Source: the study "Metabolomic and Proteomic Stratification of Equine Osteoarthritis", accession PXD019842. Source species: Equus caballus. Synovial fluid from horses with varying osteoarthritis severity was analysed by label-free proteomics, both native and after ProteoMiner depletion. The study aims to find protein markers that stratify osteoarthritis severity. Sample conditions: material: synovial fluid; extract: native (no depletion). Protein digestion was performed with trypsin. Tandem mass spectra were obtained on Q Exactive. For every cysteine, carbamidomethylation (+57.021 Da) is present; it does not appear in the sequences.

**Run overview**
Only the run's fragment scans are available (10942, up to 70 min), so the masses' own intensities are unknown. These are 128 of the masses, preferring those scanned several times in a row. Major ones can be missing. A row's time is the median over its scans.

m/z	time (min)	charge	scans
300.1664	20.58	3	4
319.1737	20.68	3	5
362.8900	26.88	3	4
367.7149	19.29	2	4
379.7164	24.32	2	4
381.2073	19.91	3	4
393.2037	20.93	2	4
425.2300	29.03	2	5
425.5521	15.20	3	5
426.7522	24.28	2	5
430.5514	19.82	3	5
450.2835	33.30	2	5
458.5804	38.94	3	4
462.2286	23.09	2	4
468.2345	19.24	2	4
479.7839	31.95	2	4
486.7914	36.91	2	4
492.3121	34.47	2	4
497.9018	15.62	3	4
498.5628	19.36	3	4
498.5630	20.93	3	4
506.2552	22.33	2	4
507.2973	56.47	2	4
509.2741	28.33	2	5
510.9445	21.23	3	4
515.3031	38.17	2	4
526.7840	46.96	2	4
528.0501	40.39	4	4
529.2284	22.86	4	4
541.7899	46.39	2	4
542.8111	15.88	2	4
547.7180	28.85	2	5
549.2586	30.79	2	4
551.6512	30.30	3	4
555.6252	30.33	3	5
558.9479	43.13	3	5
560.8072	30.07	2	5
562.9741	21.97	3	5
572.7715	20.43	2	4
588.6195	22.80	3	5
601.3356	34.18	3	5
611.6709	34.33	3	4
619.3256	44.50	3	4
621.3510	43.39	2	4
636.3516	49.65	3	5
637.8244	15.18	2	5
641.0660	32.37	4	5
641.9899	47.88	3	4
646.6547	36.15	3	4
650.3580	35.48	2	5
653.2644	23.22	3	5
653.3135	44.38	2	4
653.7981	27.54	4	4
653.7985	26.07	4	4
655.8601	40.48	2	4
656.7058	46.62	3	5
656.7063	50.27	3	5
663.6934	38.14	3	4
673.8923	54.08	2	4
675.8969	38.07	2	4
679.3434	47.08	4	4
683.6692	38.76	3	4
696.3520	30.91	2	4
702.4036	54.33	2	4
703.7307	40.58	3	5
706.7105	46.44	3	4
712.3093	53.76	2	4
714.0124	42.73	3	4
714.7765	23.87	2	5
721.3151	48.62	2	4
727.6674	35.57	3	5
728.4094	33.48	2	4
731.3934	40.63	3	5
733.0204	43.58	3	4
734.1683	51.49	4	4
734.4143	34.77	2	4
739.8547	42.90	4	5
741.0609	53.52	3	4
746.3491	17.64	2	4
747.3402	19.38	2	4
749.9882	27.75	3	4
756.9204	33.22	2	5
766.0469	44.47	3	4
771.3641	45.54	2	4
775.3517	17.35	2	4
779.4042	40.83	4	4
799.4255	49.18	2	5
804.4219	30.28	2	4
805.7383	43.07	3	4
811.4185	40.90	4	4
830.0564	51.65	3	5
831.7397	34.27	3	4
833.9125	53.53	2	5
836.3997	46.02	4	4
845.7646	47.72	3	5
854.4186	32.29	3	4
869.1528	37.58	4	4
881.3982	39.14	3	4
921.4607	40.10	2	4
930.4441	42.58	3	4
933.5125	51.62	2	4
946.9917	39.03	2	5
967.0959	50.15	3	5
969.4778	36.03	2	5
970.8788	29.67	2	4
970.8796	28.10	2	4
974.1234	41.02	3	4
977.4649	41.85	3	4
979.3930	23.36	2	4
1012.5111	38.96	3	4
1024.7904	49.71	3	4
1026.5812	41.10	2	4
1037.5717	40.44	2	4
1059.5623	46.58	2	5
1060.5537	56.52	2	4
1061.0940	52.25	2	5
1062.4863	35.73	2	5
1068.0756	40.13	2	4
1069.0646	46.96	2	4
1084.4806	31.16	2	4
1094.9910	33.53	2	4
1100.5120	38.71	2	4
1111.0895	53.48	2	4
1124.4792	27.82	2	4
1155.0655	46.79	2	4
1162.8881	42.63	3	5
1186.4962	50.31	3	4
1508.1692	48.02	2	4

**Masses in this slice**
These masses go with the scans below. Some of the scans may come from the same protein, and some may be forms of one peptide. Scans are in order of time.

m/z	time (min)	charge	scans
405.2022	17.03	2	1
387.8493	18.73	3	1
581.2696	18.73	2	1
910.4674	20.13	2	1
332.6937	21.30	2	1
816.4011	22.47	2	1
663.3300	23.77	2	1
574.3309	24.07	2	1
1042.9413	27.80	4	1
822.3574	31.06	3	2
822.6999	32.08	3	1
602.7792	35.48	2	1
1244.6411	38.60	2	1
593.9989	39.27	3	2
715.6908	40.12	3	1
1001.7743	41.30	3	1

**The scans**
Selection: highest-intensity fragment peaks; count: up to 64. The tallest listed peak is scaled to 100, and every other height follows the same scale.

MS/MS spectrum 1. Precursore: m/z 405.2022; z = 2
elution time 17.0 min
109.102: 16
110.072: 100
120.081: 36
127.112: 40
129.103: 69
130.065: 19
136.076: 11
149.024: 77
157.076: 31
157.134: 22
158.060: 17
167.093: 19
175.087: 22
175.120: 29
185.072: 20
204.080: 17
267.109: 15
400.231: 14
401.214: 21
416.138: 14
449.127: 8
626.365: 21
Possible peptides: no confident match

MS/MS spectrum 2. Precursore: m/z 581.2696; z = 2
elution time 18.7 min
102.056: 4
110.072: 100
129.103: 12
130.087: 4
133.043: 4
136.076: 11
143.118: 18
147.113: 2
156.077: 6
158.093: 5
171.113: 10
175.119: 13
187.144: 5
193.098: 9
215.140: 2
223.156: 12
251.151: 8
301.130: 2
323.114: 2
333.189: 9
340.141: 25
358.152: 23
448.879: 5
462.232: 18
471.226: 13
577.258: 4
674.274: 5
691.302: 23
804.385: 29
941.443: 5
Possible peptides:
#1 GYHLNDEGTR | 99%
Ion assignments: 110.072 is immonium H; 804.385 is y7; 340.141 is b3-H2O; 691.302 is y6; 358.152 is b3; 462.232 is y4; 175.119 is y1; 223.156 is internal-HL-CO; 136.076 is immonium Y; 193.098 is a2; 333.189 is y3; 251.151 is internal-HL; 941.443 is y8; 158.093 is y1-NH3; 674.274 is y6-NH3; 577.258 is y5; 102.056 is immonium E; 301.130 is internal-YH

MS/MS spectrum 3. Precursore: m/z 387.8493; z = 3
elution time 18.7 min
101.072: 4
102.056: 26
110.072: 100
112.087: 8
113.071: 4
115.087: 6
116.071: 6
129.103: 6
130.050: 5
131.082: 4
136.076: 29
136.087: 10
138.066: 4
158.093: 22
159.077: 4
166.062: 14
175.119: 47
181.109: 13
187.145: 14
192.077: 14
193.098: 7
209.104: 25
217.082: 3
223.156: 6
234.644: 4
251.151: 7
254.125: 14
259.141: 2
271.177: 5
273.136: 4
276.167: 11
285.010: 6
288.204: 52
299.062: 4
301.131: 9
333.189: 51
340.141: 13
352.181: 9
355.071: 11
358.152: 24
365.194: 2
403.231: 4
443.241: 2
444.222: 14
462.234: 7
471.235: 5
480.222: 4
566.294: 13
Same neutral mass as scan 2, in a different charge state and at about the same time. The peaks in common include scan 2's b3, y1, y3 and y4.
Possible peptides:
#1 GYHLNDEGTR | 99%
Ion assignments: 110.072 is immonium H; 333.189 is y3; 175.119 is y1; 136.076 is immonium Y; 102.056 is immonium E; 358.152 is b3; 158.093 is y1-NH3; 444.222 is y4-H2O; 340.141 is b3-H2O; 276.167 is y2; 301.131 is internal-YH; 112.087 is immonium R-NH3; 193.098 is a2; 251.151 is internal-HL; 462.234 is y4; 223.156 is internal-HL-CO; 471.235 is b4; 131.082 is internal-GT-CO; 273.136 is internal-YH-CO; 480.222 is internal-HLND; 159.077 is internal-GT; 443.241 is a4; 365.194 is internal-HLN; 259.141 is y2-NH3

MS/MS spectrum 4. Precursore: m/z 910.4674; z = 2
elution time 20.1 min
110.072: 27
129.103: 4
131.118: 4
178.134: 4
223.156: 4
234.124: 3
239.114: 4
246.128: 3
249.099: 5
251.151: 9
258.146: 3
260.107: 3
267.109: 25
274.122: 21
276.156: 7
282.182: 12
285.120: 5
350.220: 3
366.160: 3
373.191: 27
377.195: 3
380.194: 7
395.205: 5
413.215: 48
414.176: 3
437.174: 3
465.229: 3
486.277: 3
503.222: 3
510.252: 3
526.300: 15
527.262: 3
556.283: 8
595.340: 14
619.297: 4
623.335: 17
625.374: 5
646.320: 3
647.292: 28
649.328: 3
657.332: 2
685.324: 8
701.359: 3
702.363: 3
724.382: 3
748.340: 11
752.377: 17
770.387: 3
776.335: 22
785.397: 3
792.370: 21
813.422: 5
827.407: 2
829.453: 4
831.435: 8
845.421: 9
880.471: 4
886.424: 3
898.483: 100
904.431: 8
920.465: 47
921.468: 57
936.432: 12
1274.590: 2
Possible peptides: no peptide assigned

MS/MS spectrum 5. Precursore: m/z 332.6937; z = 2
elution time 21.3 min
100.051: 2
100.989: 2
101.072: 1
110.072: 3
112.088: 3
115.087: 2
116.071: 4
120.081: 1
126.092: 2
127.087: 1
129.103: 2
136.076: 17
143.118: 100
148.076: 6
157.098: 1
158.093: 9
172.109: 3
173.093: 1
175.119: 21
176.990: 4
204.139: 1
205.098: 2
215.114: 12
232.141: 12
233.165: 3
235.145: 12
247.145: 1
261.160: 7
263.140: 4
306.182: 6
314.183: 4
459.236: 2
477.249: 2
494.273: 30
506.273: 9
Possible peptides:
#1 KGFAGGK | 60%
Ion assignments: 261.160 is y3; 314.183 is y4-H2O; 129.103 is y1-H2O; 120.081 is immonium F

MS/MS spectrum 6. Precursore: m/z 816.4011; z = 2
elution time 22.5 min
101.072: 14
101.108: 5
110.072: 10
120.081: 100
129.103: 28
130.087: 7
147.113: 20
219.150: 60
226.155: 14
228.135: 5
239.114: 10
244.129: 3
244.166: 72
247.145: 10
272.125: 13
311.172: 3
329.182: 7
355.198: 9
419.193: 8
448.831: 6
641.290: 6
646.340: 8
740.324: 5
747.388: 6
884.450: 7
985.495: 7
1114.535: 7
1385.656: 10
Possible peptides:
#1 FVDGVETHTATTEPK | 99%
Ion assignments: 120.081 is immonium F; 244.166 is y2; 219.150 is a2; 129.103 is y1-H2O; 147.113 is y1; 226.155 is y2-H2O; 272.125 is internal-VDG; 247.145 is b2; 1385.656 is y13; 239.114 is internal-TH; 110.072 is immonium H; 355.198 is y3-H2O; 646.340 is y6; 419.193 is b4; 130.087 is y1-NH3; 1114.535 is y10; 985.495 is y9; 884.450 is y8; 747.388 is y7; 101.108 is immonium K

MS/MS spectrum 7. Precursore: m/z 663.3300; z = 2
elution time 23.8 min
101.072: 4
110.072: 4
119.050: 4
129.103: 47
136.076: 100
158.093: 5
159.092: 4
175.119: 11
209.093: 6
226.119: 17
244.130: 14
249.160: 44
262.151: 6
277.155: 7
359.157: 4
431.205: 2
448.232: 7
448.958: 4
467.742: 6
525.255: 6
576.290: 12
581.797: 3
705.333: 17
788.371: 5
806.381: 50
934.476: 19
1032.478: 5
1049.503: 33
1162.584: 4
Possible peptides:
#1 YLDKTEQWSR | 99%
Ion assignments: 136.076 is immonium Y; 806.381 is y6; 249.160 is a2; 1049.503 is y8; 934.476 is y7; 705.333 is y5; 244.130 is internal-DK; 576.290 is y4; 175.119 is y1; 277.155 is b2; 448.232 is y3; 467.742 is y7++; 525.255 is y8++; 262.151 is y2; 788.371 is y6-H2O; 1032.478 is y8-NH3; 158.093 is y1-NH3; 1162.584 is y9; 101.072 is immonium Q; 159.092 is immonium W; 359.157 is internal-TEQ; 581.797 is y9++; 431.205 is y3-NH3

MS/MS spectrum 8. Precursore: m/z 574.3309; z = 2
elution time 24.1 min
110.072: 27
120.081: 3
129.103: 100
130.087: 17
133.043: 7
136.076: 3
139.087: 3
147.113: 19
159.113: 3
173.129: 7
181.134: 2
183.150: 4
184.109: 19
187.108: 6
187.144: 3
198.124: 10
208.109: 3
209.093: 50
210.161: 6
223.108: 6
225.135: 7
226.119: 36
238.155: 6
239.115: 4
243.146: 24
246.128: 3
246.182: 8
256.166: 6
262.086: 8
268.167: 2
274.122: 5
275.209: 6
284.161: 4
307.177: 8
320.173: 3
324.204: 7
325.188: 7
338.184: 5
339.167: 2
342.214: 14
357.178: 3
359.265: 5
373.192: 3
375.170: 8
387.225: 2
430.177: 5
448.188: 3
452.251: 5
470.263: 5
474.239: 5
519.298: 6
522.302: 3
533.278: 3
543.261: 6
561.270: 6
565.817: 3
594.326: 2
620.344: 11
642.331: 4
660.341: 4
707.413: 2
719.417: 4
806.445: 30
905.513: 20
Possible peptides:
#1 NKVSVTCLVK | 99%
Ion assignments: 129.103 is y1-H2O; 226.119 is b2-NH3; 806.445 is y7; 243.146 is b2; 905.513 is y8; 147.113 is y1; 130.087 is y1-NH3; 342.214 is b3; 620.344 is y5; 375.170 is internal-TCL; 246.182 is y2; 325.188 is b3-NH3; 133.043 is immonium C(cam); 324.204 is b3-H2O; 225.135 is b2-H2O; 519.298 is y4; 359.265 is y3; 474.239 is internal-VTCL; 719.417 is y6; 448.188 is internal-SVTC; 373.192 is internal-CLV; 565.817 is p-NH3++; 387.225 is internal-VSVT

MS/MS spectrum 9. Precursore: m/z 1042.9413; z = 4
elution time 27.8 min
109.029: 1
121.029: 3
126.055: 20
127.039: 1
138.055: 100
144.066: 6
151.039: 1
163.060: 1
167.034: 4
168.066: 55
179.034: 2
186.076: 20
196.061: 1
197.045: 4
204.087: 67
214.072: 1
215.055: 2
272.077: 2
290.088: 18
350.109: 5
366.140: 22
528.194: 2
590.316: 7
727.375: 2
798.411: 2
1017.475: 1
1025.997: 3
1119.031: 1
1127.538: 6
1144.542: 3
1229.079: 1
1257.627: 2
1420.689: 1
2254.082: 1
Possible peptides:
#1 SSLNQTYICSVAHPASSTK with an N-glycan of about 2118 Da, composition not settled | 90%
Ion assignments: 138.055 is HexNAc fragment oxonium; 204.087 is HexNAc oxonium; 168.066 is HexNAc-2H2O oxonium; 366.140 is HexHexNAc oxonium; 186.076 is HexNAc-H2O oxonium; 590.316 is y6; 144.066 is HexNAc fragment oxonium; 1127.538 is Y1++; 1025.997 is Y0++; 1144.542 is y11; 798.411 is y8; 1257.627 is y12; 727.375 is y7; 528.194 is Hex2HexNAc oxonium; 2254.082 is Y1; 1420.689 is y13; 1229.079 is Y2++

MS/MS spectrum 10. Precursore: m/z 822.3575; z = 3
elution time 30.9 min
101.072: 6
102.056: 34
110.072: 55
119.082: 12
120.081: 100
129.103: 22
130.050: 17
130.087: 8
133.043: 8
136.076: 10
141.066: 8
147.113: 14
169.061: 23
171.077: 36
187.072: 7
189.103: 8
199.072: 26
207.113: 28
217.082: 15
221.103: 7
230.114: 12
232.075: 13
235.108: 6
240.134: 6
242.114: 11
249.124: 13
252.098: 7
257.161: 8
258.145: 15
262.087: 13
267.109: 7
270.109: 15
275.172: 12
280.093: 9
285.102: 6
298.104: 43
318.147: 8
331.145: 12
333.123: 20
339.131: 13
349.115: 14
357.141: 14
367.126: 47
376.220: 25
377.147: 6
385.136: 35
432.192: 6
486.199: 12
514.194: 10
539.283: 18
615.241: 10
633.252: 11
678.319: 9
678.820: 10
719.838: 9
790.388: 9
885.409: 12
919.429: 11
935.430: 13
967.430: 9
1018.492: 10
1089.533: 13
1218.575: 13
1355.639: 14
Possible peptides:
#1 [Gln->pyro-Glu]-QGESFTCAVM[Oxidation]HEAVENHYTQK | 99%
Ion assignments: 120.081 is immonium F; 110.072 is immonium H; 367.126 is b4-H2O; 298.104 is b3; 385.136 is b4; 102.056 is immonium E; 207.113 is internal-SF-CO; 199.072 is internal-ES-H2O; 376.220 is y3; 169.061 is b2; 129.103 is y1-H2O; 333.123 is internal-TCA; 539.283 is y4; 258.145 is y2-NH3; 270.109 is a3; 217.082 is internal-ES; 357.141 is a4; 147.113 is y1; 1355.639 is y11; 262.087 is internal-TC; 1089.533 is y9; 935.430 is y16-CH4SO++; 249.124 is internal-FT; 1218.575 is y10; 232.075 is internal-CA; 331.145 is internal-CAV; 230.114 is internal-TQ; 275.172 is y2; 633.252 is b6; 919.429 is y7; 514.194 is b5-H2O; 615.241 is b6-H2O; 678.820 is y11++ iso1; 1018.492 is y8; 136.076 is immonium Y; 790.388 is y6; 967.430 is y16++; 678.319 is y11++; 280.093 is b3-H2O; 130.087 is y1-NH3; 257.161 is y2-H2O; 318.147 is internal-AVM[Oxidation]; 141.066 is a2; 133.043 is immonium C(cam); 187.072 is internal-GE; 267.109 is internal-HE; 432.192 is internal-TCAV; 235.108 is internal-SF; 285.102 is internal-M[Oxidation]H; 101.072 is immonium Q

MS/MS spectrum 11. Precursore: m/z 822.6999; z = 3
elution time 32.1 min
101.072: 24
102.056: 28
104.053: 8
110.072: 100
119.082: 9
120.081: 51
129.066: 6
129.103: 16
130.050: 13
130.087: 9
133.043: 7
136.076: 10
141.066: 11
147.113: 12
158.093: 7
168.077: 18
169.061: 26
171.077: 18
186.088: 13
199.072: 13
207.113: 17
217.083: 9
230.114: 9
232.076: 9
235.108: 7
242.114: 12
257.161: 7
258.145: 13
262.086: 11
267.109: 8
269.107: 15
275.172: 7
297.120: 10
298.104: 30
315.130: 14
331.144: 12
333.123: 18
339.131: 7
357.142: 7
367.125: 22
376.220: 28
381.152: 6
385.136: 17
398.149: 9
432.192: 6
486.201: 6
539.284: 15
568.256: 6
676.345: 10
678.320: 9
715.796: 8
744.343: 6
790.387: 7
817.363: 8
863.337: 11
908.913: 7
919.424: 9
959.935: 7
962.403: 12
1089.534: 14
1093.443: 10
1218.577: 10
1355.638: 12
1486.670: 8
Relative to scan 10, this peptide measures about 1.03 Da heavier. Shared peaks include scan 10's y3, y4, y6, y7, y9, y10, y11 and y11++.
Possible peptides:
#1 QGESFTCAVMHEAVENHYTQK | 99%
Ion assignments: 110.072 is immonium H; 120.081 is immonium F; 298.104 is b3-NH3; 376.220 is y3; 102.056 is immonium E; 169.061 is b2-NH3; 101.072 is a1; 333.123 is internal-TCA; 168.077 is b2-H2O; 207.113 is internal-SF-CO; 385.136 is b4-NH3; 129.103 is y1-H2O; 269.107 is internal-MH; 539.284 is y4; 315.130 is b3; 1089.534 is y9; 258.145 is y2-NH3; 186.088 is b2; 199.072 is internal-ES-H2O; 962.403 is b9-H2O; 331.144 is internal-CAV; 147.113 is y1; 1355.638 is y11; 262.086 is internal-TC; 863.337 is b8-H2O; 1093.443 is b10-H2O; 1218.577 is y10; 136.076 is immonium Y; 297.120 is b3-H2O; 676.345 is y5; 398.149 is internal-MHE; 678.320 is y11++; 230.114 is internal-TQ; 130.087 is y1-NH3; 919.424 is y7; 232.076 is internal-CA; 217.083 is internal-ES; 1486.670 is y12; 715.796 is b13-H2O++; 267.109 is internal-HE; 104.053 is immonium M; 235.108 is internal-SF; 133.043 is immonium C(cam); 908.913 is y15++; 257.161 is y2-H2O; 158.093 is a2; 790.387 is y6; 275.172 is y2; 381.152 is internal-ENH; 432.192 is internal-TCAV

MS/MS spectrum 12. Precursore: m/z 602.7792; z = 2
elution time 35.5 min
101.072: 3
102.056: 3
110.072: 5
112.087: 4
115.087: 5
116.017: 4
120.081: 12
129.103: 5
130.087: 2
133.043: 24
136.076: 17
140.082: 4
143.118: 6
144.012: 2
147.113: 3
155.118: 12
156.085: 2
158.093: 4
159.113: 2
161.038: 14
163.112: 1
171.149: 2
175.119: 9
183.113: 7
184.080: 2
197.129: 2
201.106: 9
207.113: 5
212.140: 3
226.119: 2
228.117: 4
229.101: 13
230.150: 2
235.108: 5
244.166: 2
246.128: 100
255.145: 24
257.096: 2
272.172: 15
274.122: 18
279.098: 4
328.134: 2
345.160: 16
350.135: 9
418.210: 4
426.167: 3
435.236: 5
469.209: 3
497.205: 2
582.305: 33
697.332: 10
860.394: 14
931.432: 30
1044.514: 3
Possible peptides:
#1 CLAYDFYPR | 99%
Ion assignments: 246.128 is a2; 582.305 is y4; 931.432 is y7; 133.043 is a1; 255.145 is y2-NH3; 274.122 is b2; 136.076 is immonium Y; 345.160 is b3; 272.172 is y2; 860.394 is y6; 120.081 is immonium F; 697.332 is y5; 175.119 is y1; 350.135 is internal-AYD; 235.108 is internal-AY; 435.236 is y3; 207.113 is internal-AY-CO; 418.210 is y3-NH3; 158.093 is y1-NH3; 279.098 is internal-YD; 112.087 is immonium R-NH3; 426.167 is internal-YDF; 1044.514 is y8; 497.205 is internal-AYDF

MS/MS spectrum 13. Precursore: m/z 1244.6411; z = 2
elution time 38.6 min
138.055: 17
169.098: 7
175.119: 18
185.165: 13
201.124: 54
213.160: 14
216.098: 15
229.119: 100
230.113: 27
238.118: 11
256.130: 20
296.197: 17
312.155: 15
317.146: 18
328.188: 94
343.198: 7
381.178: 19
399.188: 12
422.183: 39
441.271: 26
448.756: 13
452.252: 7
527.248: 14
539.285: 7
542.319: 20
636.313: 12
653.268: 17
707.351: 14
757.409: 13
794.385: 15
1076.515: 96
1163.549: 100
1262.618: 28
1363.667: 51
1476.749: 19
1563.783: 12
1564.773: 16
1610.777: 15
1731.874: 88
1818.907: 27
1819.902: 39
Possible peptides:
#1 DIVLTQSPASLTVSPGQSATISCR | 99%
Ion assignments: 1163.549 is y11; 229.119 is b2; 1076.515 is y10; 328.188 is b3; 1731.874 is y17; 201.124 is a2; 1363.667 is y13; 1819.902 is y18 iso1; 422.183 is y3; 1262.618 is y12; 230.113 is internal-TQ; 1818.907 is y18; 441.271 is b4; 542.319 is b5; 256.130 is internal-SPA; 1476.749 is y14; 317.146 is internal-TQS; 175.119 is y1; 1564.773 is y15 iso1; 794.385 is y7; 216.098 is internal-QS; 213.160 is internal-IV; 707.351 is y6; 185.165 is internal-IV-CO; 757.409 is b7; 636.313 is y5; 1563.783 is y15; 238.118 is internal-SPA-H2O; 343.198 is internal-LTQ; 169.098 is internal-PA

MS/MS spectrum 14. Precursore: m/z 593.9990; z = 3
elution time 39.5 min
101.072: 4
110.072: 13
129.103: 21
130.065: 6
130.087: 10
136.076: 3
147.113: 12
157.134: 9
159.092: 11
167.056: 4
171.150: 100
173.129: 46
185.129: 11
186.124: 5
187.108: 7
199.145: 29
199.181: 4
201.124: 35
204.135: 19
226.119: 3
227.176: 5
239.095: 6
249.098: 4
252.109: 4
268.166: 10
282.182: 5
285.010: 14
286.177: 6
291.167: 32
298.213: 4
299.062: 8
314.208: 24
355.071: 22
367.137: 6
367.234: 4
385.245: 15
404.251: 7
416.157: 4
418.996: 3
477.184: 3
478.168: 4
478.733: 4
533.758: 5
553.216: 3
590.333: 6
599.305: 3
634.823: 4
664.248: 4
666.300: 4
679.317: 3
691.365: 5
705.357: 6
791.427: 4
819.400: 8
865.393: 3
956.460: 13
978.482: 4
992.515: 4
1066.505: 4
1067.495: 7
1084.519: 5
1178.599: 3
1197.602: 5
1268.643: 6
Possible peptides:
#1 VVSILAIQHNDWLSGK | 75%
Ion assignments: 171.150 is a2; 173.129 is internal-SI-CO; 201.124 is internal-SI; 291.167 is y3; 199.145 is b2; 314.208 is internal-SIL; 129.103 is y1-H2O; 204.135 is y2; 385.245 is internal-SILA; 110.072 is immonium H; 956.460 is y8; 147.113 is y1; 159.092 is immonium W; 185.129 is internal-LA; 130.087 is y1-NH3; 268.166 is b3-H2O; 157.134 is internal-LA-CO; 819.400 is y7; 1067.495 is y9-NH3; 187.108 is y2-NH3; 404.251 is y4; 590.333 is y5; 705.357 is y6; 367.137 is internal-HND; 1268.643 is y11; 286.177 is b3; 1197.602 is y10; 1084.519 is y9; 691.365 is y12++; 227.176 is internal-IL; 186.124 is y2-H2O; 533.758 is y9-H2O++; 1066.505 is y9-H2O; 478.733 is y8++; 634.823 is y11++; 101.072 is immonium Q; 416.157 is internal-NDW; 298.213 is internal-ILA; 252.109 is internal-HN; 791.427 is y14++; 199.181 is internal-IL-CO; 599.305 is y10++; 553.216 is internal-HNDW

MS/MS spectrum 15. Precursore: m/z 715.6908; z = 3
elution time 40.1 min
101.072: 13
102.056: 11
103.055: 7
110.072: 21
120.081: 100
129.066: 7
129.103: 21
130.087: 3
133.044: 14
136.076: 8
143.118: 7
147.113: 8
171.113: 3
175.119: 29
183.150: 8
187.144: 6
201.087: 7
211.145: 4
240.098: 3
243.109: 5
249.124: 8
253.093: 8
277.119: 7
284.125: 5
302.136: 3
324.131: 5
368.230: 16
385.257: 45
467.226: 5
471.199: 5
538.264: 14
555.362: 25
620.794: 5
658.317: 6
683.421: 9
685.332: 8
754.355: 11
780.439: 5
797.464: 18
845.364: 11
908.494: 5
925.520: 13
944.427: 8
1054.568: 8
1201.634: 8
Possible peptides:
#1 TIHDAFCVFEQNQGLPLR | 99%
Ion assignments: 120.081 is immonium F; 385.257 is y3; 175.119 is y1; 555.362 is y5; 110.072 is immonium H; 797.464 is y7; 368.230 is y3-NH3; 133.044 is immonium C(cam); 538.264 is b5; 101.072 is immonium Q; 925.520 is y8; 845.364 is b7; 102.056 is immonium E; 683.421 is y6; 944.427 is b8; 183.150 is internal-LP-CO; 685.332 is b6; 1054.568 is y9; 253.093 is internal-HD; 1201.634 is y10; 249.124 is internal-FE-CO; 277.119 is internal-FE; 143.118 is internal-GL-CO; 187.144 is a2; 467.226 is b4; 908.494 is y8-NH3; 471.199 is internal-HDAF; 324.131 is internal-HDA; 243.109 is internal-QN; 780.439 is y7-NH3; 211.145 is internal-LP; 171.113 is internal-GL

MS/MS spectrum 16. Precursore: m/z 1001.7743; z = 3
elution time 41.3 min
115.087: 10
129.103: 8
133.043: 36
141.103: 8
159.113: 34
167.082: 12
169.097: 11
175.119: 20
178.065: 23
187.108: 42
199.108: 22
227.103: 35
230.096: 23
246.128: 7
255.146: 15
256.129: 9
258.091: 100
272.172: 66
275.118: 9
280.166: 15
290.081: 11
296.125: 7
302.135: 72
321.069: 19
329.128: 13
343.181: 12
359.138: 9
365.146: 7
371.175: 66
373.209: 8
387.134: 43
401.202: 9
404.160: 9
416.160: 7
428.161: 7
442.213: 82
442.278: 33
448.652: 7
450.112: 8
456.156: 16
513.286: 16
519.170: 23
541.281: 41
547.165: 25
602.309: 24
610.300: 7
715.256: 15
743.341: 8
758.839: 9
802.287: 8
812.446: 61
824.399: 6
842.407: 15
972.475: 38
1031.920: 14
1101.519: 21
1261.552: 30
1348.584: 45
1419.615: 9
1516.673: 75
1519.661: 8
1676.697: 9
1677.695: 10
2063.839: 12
Possible peptides:
#1 SVDVPCIAVPECCPASCECPLCGLPR | 99%
Ion assignments: 258.091 is internal-PC; 442.213 is internal-PCIA; 1516.673 is y13; 302.135 is b3; 272.172 is y2; 371.175 is internal-PCI; 812.446 is y7; 1348.584 is y11; 387.134 is internal-PEC; 187.108 is b2; 541.281 is internal-PCIAV; 972.475 is y8; 133.043 is immonium C(cam); 227.103 is internal-PE; 159.113 is a2; 442.278 is y4; 1261.552 is y10; 547.165 is internal-PECC; 602.309 is y5; 230.096 is internal-PC-CO; 199.108 is internal-PE-CO; 1101.519 is y9; 175.119 is y1; 321.069 is internal-CC; 842.407 is b8; 255.146 is y2-NH3; 715.256 is internal-PECCPA; 1031.920 is y17++; 329.128 is internal-CPA; 169.097 is b2-H2O; 290.081 is internal-EC; 1677.695 is y14 iso1; 758.839 is y13++; 1676.697 is y14; 401.202 is b4; 1419.615 is y12; 256.129 is internal-PAS; 373.209 is a4; 450.112 is internal-ECC; 416.160 is internal-CPAS; 824.399 is b8-H2O

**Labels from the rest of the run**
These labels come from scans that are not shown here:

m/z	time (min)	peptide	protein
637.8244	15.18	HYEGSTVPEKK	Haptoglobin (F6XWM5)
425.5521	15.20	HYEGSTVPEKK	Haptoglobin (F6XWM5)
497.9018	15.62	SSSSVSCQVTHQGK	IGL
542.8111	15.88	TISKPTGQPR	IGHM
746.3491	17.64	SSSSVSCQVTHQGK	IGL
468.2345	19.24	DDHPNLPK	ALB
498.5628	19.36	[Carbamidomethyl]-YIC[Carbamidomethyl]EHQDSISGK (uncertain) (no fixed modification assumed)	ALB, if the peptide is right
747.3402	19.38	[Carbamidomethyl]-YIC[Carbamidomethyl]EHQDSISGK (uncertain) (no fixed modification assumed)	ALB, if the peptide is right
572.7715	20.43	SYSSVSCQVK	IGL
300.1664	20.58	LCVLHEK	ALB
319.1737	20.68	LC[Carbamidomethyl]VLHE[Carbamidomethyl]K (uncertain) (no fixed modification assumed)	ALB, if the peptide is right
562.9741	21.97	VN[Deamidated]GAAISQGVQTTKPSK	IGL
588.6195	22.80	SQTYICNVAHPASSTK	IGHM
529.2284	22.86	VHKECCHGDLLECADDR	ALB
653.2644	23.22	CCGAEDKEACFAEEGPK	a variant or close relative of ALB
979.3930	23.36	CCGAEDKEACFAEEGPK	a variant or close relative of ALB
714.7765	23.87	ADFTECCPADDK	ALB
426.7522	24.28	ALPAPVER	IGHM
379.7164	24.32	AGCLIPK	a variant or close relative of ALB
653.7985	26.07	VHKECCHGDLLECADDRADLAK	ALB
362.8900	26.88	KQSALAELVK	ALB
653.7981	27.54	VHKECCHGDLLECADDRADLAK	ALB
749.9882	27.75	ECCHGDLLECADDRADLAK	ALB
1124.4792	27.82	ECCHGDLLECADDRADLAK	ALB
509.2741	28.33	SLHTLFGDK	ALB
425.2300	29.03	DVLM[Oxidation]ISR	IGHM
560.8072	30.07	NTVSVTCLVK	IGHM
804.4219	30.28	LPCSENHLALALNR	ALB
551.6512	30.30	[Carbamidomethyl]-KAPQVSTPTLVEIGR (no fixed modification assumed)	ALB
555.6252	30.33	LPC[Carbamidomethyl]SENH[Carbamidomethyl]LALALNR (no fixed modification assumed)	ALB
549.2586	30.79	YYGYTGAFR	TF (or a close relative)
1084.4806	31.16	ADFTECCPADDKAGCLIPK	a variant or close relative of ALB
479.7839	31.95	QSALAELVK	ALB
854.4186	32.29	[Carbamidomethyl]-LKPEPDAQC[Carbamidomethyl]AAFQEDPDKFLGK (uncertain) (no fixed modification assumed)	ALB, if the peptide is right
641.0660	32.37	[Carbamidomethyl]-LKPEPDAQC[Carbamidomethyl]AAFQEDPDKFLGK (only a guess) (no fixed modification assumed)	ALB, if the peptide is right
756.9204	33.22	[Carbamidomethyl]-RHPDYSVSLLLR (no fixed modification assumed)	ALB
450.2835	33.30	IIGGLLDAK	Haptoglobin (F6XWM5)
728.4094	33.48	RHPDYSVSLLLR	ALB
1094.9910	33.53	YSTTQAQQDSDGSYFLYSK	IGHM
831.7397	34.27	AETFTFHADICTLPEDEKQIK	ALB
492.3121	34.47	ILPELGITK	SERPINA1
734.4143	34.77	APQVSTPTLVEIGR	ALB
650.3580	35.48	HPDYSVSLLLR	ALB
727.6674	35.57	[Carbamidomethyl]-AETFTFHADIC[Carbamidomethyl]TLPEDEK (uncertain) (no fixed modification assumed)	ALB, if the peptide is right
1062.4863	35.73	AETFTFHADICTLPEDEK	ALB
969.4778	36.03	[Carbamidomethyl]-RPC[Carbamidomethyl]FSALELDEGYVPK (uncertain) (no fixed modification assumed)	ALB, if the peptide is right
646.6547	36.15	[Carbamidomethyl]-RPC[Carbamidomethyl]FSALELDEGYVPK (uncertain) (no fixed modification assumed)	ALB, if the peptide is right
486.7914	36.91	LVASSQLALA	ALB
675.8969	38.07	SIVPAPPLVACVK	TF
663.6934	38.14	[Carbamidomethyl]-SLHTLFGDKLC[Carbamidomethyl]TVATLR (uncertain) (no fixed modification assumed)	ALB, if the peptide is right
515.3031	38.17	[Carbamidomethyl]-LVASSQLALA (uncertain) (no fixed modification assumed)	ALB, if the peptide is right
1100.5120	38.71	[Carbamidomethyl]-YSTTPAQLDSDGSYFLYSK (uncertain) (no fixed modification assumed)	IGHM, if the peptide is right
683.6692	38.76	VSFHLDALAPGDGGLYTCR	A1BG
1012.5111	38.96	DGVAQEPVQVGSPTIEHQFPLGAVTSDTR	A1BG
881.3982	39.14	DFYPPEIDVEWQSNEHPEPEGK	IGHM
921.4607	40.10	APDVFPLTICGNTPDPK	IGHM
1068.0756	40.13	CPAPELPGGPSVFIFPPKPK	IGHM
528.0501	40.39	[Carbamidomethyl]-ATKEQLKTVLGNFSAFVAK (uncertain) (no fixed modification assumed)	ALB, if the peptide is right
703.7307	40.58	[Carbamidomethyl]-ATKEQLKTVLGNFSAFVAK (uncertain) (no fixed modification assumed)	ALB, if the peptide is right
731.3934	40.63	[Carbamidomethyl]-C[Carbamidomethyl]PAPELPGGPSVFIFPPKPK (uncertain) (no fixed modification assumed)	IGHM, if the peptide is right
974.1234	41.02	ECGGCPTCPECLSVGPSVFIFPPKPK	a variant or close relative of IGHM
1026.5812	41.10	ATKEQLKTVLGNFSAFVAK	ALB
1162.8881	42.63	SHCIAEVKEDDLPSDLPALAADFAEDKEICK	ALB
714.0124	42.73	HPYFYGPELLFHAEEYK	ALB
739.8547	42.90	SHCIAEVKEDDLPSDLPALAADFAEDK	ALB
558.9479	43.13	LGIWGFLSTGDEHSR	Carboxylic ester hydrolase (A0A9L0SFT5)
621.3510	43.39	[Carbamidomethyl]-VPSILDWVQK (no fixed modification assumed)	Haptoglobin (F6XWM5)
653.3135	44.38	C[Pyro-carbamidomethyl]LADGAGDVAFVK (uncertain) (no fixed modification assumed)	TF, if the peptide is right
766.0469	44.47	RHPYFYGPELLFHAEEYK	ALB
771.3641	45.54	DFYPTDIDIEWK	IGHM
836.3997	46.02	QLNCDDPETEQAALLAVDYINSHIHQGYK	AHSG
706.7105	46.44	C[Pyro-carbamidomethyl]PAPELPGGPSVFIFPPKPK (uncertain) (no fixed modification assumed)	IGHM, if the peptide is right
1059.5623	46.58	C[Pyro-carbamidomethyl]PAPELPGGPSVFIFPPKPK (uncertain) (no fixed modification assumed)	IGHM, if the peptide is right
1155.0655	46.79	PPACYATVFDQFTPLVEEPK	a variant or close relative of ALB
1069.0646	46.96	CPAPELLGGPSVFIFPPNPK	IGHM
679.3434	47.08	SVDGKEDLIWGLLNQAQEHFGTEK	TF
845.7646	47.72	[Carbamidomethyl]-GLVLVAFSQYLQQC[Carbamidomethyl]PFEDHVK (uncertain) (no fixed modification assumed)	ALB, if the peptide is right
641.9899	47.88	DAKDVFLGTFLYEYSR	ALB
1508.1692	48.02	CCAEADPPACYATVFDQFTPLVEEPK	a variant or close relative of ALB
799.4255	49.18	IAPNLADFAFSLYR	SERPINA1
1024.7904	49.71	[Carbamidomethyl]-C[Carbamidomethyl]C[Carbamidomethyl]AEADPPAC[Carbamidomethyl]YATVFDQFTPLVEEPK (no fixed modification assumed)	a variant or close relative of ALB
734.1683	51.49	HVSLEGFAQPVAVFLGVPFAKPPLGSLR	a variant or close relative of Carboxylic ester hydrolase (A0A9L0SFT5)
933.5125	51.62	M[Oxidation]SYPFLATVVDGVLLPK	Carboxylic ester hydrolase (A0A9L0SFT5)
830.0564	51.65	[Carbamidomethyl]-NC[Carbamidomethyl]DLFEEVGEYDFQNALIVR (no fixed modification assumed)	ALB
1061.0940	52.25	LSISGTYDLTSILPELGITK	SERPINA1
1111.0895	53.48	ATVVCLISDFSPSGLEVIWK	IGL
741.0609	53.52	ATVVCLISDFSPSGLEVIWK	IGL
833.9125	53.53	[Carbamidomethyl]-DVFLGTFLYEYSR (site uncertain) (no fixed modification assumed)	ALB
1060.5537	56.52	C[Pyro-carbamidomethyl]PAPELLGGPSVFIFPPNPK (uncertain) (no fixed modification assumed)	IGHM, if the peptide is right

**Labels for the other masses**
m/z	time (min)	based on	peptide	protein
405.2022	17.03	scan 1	unlabelled	-
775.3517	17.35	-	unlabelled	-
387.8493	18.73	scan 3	GYHLNDEGTR	FBLN1
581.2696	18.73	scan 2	GYHLNDEGTR	FBLN1
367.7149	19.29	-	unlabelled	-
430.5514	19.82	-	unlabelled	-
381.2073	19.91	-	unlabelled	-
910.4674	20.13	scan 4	unlabelled	-
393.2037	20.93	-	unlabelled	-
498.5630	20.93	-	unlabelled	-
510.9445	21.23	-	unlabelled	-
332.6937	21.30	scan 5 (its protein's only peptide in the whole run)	KGFAGGK (uncertain)	USP21, if the peptide is right (rests on one peptide)
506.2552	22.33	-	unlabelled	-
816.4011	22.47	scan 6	FVDGVETHTATTEPK	IGHM
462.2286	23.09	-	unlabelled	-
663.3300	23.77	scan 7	YLDKTEQWSR	C4a anaphylatoxin (A0A9L0R7H5)
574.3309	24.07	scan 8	NKVSVTCLVK	IGHM
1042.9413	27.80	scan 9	SSLNQTYICSVAHPASSTK with an N-glycan of about 2118 Da, composition not settled	IGHM
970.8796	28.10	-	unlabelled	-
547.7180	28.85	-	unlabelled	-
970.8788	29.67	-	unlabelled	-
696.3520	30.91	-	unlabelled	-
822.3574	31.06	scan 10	[Gln->pyro-Glu]-QGESFTCAVM[Oxidation]HEAVENHYTQK	IGHM
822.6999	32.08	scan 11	QGESFTCAVMHEAVENHYTQK	IGHM
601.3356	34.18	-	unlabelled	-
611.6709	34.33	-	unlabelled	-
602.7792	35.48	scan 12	CLAYDFYPR	AZGP1
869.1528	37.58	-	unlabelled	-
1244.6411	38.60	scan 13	DIVLTQSPASLTVSPGQSATISCR	Ig-like domain-containing protein (F6TED1)
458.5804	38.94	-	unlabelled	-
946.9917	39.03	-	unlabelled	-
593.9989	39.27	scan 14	VVSILAIQHNDWLSGK (uncertain)	-
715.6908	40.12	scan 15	TIHDAFCVFEQNQGLPLR	G6PC1
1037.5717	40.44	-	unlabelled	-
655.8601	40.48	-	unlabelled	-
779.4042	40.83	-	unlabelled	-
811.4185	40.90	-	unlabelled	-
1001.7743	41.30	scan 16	SVDVPCIAVPECCPASCECPLCGLPR	a variant or close relative of Ig-like domain-containing protein (H9GZV1)
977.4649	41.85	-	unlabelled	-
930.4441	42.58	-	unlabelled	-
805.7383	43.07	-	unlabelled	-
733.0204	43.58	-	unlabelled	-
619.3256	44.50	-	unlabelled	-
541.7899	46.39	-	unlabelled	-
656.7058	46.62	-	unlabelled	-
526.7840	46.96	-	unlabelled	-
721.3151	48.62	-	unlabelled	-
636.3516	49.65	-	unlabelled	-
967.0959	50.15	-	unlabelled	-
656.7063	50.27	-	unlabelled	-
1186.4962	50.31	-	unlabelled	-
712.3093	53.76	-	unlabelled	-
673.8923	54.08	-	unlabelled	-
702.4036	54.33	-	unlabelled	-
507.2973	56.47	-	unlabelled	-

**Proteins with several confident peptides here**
- Scans 6, 9, 10 and 11: 3 peptides of Immunoglobulin heavy constant mu (IGHM, H9GZQ9). These scans cover residues 203-221, 285-299 and 428-448 of its 525 residues.